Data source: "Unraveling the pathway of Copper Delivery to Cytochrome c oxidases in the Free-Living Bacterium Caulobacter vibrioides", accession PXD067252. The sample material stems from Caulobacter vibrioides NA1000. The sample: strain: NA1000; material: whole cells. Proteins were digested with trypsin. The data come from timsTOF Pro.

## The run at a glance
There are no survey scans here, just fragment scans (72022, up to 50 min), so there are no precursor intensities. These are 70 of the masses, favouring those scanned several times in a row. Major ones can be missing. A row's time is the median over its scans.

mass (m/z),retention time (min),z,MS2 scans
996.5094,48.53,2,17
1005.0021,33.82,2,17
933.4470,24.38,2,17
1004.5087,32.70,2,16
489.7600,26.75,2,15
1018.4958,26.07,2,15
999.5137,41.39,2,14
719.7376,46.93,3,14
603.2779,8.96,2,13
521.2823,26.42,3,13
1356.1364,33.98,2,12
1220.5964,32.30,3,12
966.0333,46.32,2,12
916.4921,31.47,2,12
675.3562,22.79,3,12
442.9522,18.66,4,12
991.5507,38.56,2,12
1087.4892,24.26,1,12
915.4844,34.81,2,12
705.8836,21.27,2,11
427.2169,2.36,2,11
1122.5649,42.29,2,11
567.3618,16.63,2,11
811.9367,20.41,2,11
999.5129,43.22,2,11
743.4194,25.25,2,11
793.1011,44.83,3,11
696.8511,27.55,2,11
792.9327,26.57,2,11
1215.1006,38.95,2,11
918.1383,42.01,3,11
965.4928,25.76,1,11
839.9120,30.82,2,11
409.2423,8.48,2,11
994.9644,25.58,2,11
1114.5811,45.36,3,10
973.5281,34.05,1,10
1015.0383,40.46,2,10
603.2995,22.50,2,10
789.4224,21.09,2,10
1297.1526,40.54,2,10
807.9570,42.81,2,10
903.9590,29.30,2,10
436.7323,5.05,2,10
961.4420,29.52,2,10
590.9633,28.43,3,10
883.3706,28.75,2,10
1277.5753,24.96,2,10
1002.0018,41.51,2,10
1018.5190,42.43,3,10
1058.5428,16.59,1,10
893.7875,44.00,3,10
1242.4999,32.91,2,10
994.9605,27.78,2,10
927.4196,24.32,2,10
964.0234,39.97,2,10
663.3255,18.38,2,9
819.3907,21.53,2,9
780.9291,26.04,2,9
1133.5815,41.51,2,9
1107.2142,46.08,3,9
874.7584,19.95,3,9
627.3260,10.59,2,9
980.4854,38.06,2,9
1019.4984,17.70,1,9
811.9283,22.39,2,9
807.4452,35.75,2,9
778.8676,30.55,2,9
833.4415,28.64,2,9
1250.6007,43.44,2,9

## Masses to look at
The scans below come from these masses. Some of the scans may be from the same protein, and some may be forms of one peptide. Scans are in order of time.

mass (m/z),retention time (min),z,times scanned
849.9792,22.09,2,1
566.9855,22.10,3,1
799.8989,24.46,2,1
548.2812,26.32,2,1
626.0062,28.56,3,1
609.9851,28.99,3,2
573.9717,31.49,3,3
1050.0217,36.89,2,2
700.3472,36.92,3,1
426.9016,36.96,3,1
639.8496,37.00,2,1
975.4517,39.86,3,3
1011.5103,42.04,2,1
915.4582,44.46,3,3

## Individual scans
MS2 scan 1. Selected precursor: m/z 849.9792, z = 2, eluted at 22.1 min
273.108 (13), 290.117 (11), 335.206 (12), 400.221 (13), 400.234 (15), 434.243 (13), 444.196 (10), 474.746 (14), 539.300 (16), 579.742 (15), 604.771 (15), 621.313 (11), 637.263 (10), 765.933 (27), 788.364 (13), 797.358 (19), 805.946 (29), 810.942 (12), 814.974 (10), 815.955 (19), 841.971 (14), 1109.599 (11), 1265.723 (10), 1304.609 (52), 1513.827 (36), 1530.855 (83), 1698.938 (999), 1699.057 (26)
Proposed sequence: APPPAPAGGAAIATRPQR, tentative
Annotated peaks: y3 = 400.234, b5 = 434.243, y4-NH3 = 539.300, y16++ = 765.933, y17-NH3++ = 805.946, y13 = 1265.723, y16-NH3 = 1513.827, y16 = 1530.855

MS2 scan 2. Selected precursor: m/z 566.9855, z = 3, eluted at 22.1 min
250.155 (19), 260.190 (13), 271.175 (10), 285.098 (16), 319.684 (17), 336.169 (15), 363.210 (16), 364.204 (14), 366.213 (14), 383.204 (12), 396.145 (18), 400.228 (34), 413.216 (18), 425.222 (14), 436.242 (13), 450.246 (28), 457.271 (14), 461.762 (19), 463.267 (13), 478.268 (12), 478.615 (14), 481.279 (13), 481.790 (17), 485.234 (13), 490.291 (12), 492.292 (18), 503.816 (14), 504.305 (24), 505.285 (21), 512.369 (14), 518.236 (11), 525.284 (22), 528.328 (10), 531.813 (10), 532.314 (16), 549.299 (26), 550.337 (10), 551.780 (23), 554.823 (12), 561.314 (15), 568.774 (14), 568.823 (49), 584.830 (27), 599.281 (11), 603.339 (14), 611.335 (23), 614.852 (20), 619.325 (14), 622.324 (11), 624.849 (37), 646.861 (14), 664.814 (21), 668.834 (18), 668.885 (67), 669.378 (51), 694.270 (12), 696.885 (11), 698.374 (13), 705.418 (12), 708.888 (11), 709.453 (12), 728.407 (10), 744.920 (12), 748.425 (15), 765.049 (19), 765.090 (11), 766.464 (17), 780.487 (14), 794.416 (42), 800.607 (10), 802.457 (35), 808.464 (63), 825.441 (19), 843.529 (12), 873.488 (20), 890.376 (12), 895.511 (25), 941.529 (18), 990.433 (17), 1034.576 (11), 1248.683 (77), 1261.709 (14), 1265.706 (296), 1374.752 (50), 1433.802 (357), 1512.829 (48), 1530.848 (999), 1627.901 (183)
Proposed sequence: APPPAPAGGAAIATRPQR, firm
Annotated peaks: y3-NH3 = 383.204, y3 = 400.228, y9++ = 492.292, prec-NH3+++ = 561.314, y12++ = 584.830, y13-NH3++ = 624.849, y14++ = 668.885, y15-NH3++ = 708.888, y6 = 728.407, y8-NH3 = 895.511, y13-NH3 = 1248.683, y13 = 1265.706, y15 = 1433.802, y16-H2O = 1512.829, y16 = 1530.848, y17 = 1627.901

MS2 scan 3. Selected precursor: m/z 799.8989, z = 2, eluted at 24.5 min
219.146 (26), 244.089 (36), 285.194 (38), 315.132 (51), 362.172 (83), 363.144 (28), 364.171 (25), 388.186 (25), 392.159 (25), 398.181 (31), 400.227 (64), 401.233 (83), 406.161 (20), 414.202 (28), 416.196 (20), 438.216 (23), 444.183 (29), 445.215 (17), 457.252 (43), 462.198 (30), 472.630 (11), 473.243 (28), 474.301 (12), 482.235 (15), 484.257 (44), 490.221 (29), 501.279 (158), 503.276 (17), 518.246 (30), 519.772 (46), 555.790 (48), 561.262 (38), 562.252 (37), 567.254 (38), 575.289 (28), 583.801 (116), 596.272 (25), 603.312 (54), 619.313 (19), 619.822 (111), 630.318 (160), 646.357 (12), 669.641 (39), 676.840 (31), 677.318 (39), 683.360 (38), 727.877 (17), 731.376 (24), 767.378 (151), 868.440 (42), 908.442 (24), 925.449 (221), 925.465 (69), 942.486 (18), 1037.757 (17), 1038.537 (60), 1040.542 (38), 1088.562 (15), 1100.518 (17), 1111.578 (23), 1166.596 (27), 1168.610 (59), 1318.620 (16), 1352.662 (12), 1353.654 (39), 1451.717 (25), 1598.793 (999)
Proposed sequence: FVDAGAIGTHETPQR, firm
Annotated peaks: a2 = 219.146, int DAGA = 315.132, b3 = 362.172, y3 = 400.227, y4-NH3 = 484.257, b5 = 490.221, y4 = 501.279, y9++ = 519.772, b6 = 561.262, y11-NH3++ = 575.289, y11++ = 583.801, y12++ = 619.313, y5 = 630.318, y13++ = 676.840, b8 = 731.376, y6 = 767.378, y7 = 868.440, y8 = 925.449, y9 = 1038.537, y11 = 1166.596, y13 = 1352.662, y14 = 1451.717, prec = 1598.793

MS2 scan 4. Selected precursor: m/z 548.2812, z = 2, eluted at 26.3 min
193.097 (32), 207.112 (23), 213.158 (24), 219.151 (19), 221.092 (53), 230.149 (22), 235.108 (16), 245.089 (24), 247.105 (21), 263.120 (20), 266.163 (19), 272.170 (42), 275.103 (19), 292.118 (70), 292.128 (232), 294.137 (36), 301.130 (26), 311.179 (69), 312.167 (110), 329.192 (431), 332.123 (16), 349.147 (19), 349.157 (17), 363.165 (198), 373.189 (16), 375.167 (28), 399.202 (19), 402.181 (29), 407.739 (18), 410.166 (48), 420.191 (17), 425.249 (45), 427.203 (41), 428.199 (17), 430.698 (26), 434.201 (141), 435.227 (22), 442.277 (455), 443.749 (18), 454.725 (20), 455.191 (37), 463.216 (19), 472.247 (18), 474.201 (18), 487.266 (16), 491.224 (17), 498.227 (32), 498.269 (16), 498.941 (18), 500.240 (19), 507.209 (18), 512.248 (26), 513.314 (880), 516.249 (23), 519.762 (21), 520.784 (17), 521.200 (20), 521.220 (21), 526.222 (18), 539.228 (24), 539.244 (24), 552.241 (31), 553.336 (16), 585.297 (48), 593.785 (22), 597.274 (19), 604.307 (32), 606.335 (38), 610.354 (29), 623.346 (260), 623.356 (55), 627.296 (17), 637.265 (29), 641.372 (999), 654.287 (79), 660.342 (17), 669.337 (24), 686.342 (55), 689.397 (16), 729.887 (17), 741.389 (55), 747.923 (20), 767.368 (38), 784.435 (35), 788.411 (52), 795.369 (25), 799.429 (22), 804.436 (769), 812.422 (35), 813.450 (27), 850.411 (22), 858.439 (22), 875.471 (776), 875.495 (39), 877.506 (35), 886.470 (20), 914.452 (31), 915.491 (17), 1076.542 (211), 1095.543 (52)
Proposed sequence: GYAYQAIGPR, firm
Annotated peaks: a2 = 193.097, int YA-CO = 207.112, b2 = 221.092, int YA = 235.108, y2 = 272.170, b3 = 292.128, y3-H2O = 311.179, y3-NH3 = 312.167, y3 = 329.192, int AYQ = 363.165, y4-NH3 = 425.249, int AYQA = 434.201, y4 = 442.277, b4 = 455.191, y5 = 513.314, b6-NH3 = 637.265, y6 = 641.372, b6 = 654.287, b7 = 767.368, y7 = 804.436, y8-NH3 = 858.439, y8 = 875.471

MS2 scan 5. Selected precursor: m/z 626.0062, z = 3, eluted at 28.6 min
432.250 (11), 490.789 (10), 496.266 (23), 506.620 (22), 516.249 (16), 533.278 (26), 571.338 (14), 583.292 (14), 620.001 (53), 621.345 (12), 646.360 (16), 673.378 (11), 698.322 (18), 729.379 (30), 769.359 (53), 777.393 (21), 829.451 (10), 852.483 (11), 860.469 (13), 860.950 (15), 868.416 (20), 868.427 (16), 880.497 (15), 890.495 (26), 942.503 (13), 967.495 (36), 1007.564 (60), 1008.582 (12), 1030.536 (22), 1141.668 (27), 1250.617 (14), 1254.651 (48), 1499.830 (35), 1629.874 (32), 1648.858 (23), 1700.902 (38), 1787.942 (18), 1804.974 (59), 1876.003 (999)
Proposed sequence: ASAEGYRPVVVTLSDRR, good
Annotated peaks: y4-NH3 = 516.249, y4 = 533.278, y10++ = 571.338, prec-H2O+++ = 620.001, y5 = 646.360, y7-NH3 = 829.451, b10 = 1030.536, y10 = 1141.668, y13-H2O = 1499.830, y14-NH3 = 1629.874, y15-NH3 = 1700.902, y16-NH3 = 1787.942, y16 = 1804.974, prec = 1876.003
Probably mixed in: KRPYYSIVVADSHSPR, 3+, precursor 625.66. Ions: y4 = 496.266, y5 = 583.292, y6 = 698.322, y7 = 769.359, y8 = 868.427, y9 = 967.495, b8 = 1007.564

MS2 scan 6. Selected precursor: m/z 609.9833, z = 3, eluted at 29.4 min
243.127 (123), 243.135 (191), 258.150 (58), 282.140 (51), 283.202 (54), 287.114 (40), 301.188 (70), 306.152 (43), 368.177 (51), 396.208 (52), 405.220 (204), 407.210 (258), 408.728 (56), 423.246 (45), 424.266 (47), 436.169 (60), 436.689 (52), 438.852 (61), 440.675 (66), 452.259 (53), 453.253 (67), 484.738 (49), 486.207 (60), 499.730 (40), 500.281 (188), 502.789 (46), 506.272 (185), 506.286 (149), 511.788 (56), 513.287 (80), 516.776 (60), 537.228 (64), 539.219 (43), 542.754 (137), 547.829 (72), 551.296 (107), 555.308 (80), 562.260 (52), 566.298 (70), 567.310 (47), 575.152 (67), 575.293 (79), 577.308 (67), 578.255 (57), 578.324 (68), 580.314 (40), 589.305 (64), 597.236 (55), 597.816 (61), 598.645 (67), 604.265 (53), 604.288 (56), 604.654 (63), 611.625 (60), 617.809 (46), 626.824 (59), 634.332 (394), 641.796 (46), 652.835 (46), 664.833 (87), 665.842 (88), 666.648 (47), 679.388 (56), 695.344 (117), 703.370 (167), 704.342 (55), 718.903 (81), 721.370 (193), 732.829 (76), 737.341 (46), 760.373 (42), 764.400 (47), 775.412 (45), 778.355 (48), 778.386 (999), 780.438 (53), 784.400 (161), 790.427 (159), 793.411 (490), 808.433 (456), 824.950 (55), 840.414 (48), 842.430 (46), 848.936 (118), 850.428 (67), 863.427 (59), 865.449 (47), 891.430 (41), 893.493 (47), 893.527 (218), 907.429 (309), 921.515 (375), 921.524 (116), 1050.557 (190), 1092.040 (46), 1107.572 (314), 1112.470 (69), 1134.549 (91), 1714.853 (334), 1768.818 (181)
Proposed sequence: LETRPPNLEGSGAVTMR, firm
Annotated peaks: b2 = 243.135, b7-NH3++ = 396.208, y3 = 407.210, b8-H2O++ = 452.259, b4 = 500.281, y4 = 506.272, b9-H2O++ = 516.776, y5 = 577.308, b5-NH3 = 580.314, b11-NH3++ = 589.305, b11++ = 597.816, b12-NH3++ = 617.809, y6 = 634.332, b13-H2O++ = 652.835, y13++ = 664.833, y7-NH3 = 704.342, y7 = 721.370, y8-H2O = 760.373, y8 = 778.386, a7 = 780.438, y15-H2O++ = 784.400, b7-H2O = 790.427, y15++ = 793.411, b7 = 808.433, y16-H2O++ = 848.936, y9 = 907.429, b8 = 921.515, b9 = 1050.557, b10 = 1107.572, y11 = 1134.549, y16 = 1714.853

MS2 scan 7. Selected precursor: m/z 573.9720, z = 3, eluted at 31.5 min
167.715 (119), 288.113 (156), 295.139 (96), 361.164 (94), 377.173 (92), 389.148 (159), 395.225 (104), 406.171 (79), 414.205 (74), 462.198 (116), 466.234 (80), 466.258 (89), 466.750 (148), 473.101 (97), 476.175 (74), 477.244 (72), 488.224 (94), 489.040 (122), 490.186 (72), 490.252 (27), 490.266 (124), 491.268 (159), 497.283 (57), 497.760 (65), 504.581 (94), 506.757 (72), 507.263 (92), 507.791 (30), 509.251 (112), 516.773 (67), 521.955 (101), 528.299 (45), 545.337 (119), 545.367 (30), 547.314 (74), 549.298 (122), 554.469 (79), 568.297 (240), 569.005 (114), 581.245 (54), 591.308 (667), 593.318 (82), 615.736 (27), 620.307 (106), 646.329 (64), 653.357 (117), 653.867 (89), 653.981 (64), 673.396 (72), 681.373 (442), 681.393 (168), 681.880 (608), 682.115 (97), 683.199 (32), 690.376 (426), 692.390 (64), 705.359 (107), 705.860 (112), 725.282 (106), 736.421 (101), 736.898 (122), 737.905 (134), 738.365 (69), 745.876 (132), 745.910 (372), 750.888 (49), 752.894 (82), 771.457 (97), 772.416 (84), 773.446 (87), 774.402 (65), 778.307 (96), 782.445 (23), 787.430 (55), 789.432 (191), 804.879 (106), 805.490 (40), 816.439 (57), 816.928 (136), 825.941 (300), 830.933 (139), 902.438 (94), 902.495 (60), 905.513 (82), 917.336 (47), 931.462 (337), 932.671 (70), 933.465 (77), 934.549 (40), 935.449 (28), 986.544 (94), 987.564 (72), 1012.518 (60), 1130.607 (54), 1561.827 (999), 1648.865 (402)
Against scan 5, the neutral mass is about 156.10 Da lighter. Moved by the same mass: that scan's y4 to 377.173 (y3 here), y5 to 490.266 (y4 here), y16 to 1648.865 (y15 here).
Proposed sequence: ASAEGYRPVVVTLSDR, firm
Annotated peaks: y3 = 377.173, y7++ = 395.225, b9++ = 466.234, y4 = 490.266, b10-H2O++ = 506.757, b10-NH3++ = 507.263, prec-NH3+++ = 568.297, y5 = 591.308, y12++ = 681.373, y12++ isotope = 681.880, y6 = 690.376, y13-H2O++ = 736.898, y13++ = 745.910, y7-NH3 = 772.416, y7 = 789.432, b9 = 931.462, b10-H2O = 1012.518, y14 = 1561.827, y15 = 1648.865

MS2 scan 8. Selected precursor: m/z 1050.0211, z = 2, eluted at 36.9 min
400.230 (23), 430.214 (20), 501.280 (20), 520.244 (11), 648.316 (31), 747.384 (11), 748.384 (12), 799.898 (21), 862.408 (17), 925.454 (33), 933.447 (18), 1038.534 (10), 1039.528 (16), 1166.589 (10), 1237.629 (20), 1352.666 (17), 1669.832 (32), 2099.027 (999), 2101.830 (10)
Compared with scan 3, the neutral mass is about 500.24 Da heavier. The peaks in common include that scan's y3, y4, y8, y9, y11 and y13. Moved by the same mass: scan 3's b3 to 862.408 (b8 here).
Proposed sequence: WSGVAFVDAGAIGTHETPQR, good
Annotated peaks: y3 = 400.230, b4 = 430.214, y4 = 501.280, b6 = 648.316, b7 = 747.384, b8 = 862.408, y8 = 925.454, b9 = 933.447, y9 = 1038.534, y11 = 1166.589, y12 = 1237.629, y13 = 1352.666, y16 = 1669.832, prec = 2099.027

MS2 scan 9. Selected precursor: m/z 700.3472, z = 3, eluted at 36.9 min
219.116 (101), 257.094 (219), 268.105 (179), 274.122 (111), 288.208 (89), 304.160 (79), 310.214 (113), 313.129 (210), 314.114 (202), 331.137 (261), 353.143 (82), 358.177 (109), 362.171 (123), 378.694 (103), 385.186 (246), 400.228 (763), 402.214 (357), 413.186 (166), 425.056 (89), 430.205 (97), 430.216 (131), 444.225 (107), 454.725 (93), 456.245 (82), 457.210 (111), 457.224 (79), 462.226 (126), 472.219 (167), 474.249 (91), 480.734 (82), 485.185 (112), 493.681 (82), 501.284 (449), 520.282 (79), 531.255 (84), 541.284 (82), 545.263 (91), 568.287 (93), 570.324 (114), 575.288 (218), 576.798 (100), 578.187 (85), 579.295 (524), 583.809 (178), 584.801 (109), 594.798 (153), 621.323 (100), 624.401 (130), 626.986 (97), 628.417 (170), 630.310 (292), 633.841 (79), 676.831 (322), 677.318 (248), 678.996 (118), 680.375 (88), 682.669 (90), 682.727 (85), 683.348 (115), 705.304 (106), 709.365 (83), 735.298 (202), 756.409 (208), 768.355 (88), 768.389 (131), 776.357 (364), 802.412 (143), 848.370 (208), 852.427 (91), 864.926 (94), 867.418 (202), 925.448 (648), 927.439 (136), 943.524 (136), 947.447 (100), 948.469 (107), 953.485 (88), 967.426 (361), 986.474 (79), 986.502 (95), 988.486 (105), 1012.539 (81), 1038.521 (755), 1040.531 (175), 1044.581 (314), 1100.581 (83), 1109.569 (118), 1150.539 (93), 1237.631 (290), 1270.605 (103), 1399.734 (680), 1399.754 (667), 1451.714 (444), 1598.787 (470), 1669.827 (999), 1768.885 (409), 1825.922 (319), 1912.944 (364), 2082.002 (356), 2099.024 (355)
Same neutral mass as scan 8, at another charge and at about the same time. The peaks in common include scan 8's b4, y3, y4, y8, y9, y12 and y16.
Proposed sequence: WSGVAFVDAGAIGTHETPQR, firm
Annotated peaks: b2 = 274.122, b3-H2O = 313.129, b3 = 331.137, int FVD = 362.171, y3 = 400.228, a4 = 402.214, b4 = 430.205, y4 = 501.284, y11-NH3++ = 575.288, y11++ = 583.809, y5 = 630.310, y13++ = 676.831, y8 = 925.448, y19-NH3++ = 948.469, y9 = 1038.521, y10 = 1109.569, y12 = 1237.631, y14 = 1451.714, b16 = 1598.787, y16 = 1669.827, y17 = 1768.885, y18 = 1825.922, y19 = 1912.944, prec = 2099.024

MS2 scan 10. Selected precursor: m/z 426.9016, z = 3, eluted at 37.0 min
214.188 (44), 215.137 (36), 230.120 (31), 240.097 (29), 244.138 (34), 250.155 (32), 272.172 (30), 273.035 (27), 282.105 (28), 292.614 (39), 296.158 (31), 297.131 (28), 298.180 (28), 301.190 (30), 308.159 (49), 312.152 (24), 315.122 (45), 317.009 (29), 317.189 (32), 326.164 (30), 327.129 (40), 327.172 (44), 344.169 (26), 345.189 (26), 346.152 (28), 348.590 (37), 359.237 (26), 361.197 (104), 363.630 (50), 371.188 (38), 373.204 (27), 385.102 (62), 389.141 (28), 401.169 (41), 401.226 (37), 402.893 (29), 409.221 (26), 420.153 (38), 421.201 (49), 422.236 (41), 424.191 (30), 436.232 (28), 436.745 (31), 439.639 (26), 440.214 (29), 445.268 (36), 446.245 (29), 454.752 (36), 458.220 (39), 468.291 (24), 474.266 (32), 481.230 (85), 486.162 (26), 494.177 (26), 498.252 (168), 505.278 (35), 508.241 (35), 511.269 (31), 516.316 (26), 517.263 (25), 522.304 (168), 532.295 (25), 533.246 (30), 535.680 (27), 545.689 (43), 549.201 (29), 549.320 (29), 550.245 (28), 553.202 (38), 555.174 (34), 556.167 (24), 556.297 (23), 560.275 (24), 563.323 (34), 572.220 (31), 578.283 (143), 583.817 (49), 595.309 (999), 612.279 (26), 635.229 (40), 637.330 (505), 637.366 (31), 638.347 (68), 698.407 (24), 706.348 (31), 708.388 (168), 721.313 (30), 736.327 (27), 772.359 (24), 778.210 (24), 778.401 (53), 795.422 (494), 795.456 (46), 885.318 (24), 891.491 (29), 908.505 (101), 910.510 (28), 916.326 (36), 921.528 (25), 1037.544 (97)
Proposed sequence: LGAEISLPHWR, firm
Annotated peaks: y2-NH3 = 344.169, y2 = 361.197, b4 = 371.188, y7-NH3++ = 446.245, y7++ = 454.752, y3-NH3 = 481.230, y3 = 498.252, y4-NH3 = 578.283, y4 = 595.309, y5 = 708.388, y6-NH3 = 778.401, y6 = 795.422, y7-NH3 = 891.491, y7 = 908.505, y8 = 1037.544

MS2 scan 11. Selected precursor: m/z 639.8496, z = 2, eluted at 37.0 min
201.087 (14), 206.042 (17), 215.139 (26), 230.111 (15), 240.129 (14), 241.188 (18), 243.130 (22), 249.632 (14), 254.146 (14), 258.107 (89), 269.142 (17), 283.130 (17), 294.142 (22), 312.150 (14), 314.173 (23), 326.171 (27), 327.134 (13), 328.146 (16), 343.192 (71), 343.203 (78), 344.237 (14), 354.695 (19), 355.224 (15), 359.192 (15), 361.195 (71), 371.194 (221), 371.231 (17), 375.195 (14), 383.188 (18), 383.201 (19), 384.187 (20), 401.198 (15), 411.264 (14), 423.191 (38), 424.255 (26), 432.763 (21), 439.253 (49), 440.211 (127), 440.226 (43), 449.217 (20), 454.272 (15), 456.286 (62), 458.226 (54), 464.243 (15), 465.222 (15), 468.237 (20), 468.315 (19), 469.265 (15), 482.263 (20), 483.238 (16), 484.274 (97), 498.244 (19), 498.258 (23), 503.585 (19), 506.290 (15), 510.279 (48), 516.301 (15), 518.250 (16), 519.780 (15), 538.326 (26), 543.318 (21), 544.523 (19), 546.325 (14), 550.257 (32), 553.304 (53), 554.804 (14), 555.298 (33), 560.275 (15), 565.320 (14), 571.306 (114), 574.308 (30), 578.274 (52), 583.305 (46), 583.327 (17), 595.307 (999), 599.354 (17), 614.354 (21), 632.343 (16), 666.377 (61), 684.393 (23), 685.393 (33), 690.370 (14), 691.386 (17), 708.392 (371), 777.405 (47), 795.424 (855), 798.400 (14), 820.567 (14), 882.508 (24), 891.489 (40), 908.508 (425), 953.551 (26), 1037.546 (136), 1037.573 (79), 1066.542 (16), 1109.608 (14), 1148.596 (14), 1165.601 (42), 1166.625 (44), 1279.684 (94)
The same neutral mass as scan 10, in a different charge state and at about the same time. The peaks in common include that scan's b4, y2, y3, y4, y5, y6, y7 and y8.
Proposed sequence: LGAEISLPHWR, firm
Annotated peaks: int AE = 201.087, int GAE = 258.107, y5++ = 354.695, y2 = 361.195, b4 = 371.194, b5 = 484.274, y3 = 498.258, y8-H2O++ = 510.279, b6-H2O = 553.304, y9++ = 554.804, b6 = 571.306, y10-H2O++ = 574.308, y4-NH3 = 578.274, y10++ = 583.305, y4 = 595.307, b7-H2O = 666.377, b7 = 684.393, y5 = 708.392, y6-H2O = 777.405, y6 = 795.424, y7-NH3 = 891.489, y7 = 908.508, y8 = 1037.546, y10-NH3 = 1148.596, y10 = 1165.601

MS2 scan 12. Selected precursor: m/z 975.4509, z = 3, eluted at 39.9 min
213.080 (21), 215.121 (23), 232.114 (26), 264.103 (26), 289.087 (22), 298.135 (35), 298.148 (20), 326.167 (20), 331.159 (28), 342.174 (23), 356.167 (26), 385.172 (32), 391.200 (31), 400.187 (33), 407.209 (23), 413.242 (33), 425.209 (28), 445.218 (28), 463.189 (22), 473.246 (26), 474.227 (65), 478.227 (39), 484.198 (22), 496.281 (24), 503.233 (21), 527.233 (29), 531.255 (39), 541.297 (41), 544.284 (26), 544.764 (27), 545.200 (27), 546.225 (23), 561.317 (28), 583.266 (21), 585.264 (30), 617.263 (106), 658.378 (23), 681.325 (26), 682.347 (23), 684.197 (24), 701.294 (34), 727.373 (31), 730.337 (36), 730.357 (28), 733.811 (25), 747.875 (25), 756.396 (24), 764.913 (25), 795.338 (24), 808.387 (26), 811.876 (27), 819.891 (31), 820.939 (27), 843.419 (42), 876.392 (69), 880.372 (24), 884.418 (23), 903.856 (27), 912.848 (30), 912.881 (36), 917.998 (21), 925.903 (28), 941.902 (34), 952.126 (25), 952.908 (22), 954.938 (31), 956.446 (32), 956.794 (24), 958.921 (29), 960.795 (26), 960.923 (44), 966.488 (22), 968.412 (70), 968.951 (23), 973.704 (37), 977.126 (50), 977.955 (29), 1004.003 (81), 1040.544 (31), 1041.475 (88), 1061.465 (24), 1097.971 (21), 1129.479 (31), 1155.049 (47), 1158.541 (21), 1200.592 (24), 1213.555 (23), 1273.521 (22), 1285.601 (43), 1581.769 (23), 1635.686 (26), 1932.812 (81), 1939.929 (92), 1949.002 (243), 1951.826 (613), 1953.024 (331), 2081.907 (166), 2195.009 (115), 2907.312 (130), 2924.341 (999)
Proposed sequence: GPEAFDLLQAMNTGHDGSMGTLHANSPR, good
Annotated peaks: y3-NH3 = 342.174, y4 = 473.246, y5 = 544.284, b6 = 617.263, b7 = 730.337, b8 = 843.419, y17++ = 876.392, b18-NH3++ = 912.881, y18++ = 941.902, y27+++ = 956.446, y19-H2O++ = 968.412, y20++ = 1041.475, y24++ = 1285.601, y20 = 2081.907, y21 = 2195.009, prec = 2924.341

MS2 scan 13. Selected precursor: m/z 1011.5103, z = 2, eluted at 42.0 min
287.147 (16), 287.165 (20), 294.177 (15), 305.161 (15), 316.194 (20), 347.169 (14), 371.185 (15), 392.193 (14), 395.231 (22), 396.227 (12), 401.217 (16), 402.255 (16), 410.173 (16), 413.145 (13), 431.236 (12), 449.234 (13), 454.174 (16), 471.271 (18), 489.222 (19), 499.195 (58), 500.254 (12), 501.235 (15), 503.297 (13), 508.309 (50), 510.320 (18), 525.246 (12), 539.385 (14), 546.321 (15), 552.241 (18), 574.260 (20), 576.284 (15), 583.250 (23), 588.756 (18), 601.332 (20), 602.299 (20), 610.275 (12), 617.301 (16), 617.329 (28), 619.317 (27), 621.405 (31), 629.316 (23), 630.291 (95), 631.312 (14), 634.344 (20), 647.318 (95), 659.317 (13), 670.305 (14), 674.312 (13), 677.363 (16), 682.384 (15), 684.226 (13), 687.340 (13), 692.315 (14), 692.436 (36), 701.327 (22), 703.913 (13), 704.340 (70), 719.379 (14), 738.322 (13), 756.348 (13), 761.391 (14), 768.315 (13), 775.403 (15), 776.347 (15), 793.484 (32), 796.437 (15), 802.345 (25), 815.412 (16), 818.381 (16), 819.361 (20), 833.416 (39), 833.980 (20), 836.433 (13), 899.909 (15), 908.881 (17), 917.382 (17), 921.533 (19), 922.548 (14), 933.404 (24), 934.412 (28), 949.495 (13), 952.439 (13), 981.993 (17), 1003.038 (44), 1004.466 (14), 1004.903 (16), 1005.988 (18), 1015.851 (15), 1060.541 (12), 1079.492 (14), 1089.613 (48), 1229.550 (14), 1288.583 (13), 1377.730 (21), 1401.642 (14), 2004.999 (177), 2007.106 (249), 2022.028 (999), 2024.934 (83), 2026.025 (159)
Proposed sequence: AGGFSNLGDNPAQTAILTFK, good
Annotated peaks: y2 = 294.177, y3 = 395.231, y4 = 508.309, a7 = 619.317, y5 = 621.405, b7-H2O = 629.316, b7-NH3 = 630.291, b7 = 647.318, y6 = 692.436, b8 = 704.340, y7 = 793.484, b9-NH3 = 802.345, b9 = 819.361, y16-H2O++ = 836.433, y8 = 921.533, b10 = 933.404, y10 = 1089.613, b13 = 1229.550, b15 = 1401.642, prec = 2022.028

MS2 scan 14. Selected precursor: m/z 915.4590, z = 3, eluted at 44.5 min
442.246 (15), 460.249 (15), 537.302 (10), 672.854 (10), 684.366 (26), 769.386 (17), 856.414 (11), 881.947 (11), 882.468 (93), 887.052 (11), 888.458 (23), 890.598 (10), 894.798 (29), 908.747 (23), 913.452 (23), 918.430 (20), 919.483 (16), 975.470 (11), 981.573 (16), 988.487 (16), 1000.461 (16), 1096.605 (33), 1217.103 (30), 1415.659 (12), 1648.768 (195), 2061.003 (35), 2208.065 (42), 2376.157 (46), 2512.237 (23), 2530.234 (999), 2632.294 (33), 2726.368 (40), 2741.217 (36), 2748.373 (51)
Proposed sequence: ITPGPAFLLADPHIDWSGSPPDEGVR, good
Annotated peaks: y4-H2O = 442.246, y4 = 460.249, b6 = 537.302, b7 = 684.366, y7 = 769.386, y8 = 856.414, b10 = 981.573, b19++ = 988.487, y10 = 1000.461, b11 = 1096.605, y23++ = 1217.103, y15 = 1648.768, y19 = 2061.003, y20 = 2208.065, y22 = 2376.157, y24-H2O = 2512.237, y24 = 2530.234

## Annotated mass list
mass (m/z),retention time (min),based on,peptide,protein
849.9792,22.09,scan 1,APPPAPAGGAAIATRPQR (uncertain),"cpaF, if the peptide is right"
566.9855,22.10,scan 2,APPPAPAGGAAIATRPQR,cpaF
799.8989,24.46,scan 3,FVDAGAIGTHETPQR,Translocation and assembly module subunit TamA (A0A0H3C7Z3)
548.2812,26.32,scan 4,GYAYQAIGPR,Translocation and assembly module subunit TamA (A0A0H3C7Z3)
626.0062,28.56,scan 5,ASAEGYRPVVVTLSDRR,Translocation and assembly module subunit TamA (A0A0H3C7Z3)
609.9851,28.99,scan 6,LETRPPNLEGSGAVTMR,cpaF
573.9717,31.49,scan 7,ASAEGYRPVVVTLSDR,Translocation and assembly module subunit TamA (A0A0H3C7Z3)
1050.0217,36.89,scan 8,WSGVAFVDAGAIGTHETPQR,Translocation and assembly module subunit TamA (A0A0H3C7Z3)
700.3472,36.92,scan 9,WSGVAFVDAGAIGTHETPQR,Translocation and assembly module subunit TamA (A0A0H3C7Z3)
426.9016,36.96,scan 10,LGAEISLPHWR,Translocation and assembly module subunit TamA (A0A0H3C7Z3)
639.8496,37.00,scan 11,LGAEISLPHWR,Translocation and assembly module subunit TamA (A0A0H3C7Z3)
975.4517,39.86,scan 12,GPEAFDLLQAMNTGHDGSMGTLHANSPR,cpaF
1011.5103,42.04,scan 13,AGGFSNLGDNPAQTAILTFK,SbsA Ig-like domain-containing protein (A0A0H3C5H9)
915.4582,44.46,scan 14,ITPGPAFLLADPHIDWSGSPPDEGVR,Translocation and assembly module subunit TamA (A0A0H3C7Z3)

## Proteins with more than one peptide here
- Scans 2, 6 and 12: 3 peptides of Pilus assembly ATPase CpaF (cpaF, A0A0H3CDS2). These scans cover residues 15-32, 323-339 and 360-387 of its 501 residues. Scan 1 may belong here too.
- Scans 3, 4, 5, 7, 8, 9, 10, 11 and 14: 7 peptides of Translocation and assembly module subunit TamA (CCNA_01675, A0A0H3C7Z3). These scans cover residues 100-125, 253-269, 316-326, 492-501 and 528-547 of its 594 residues.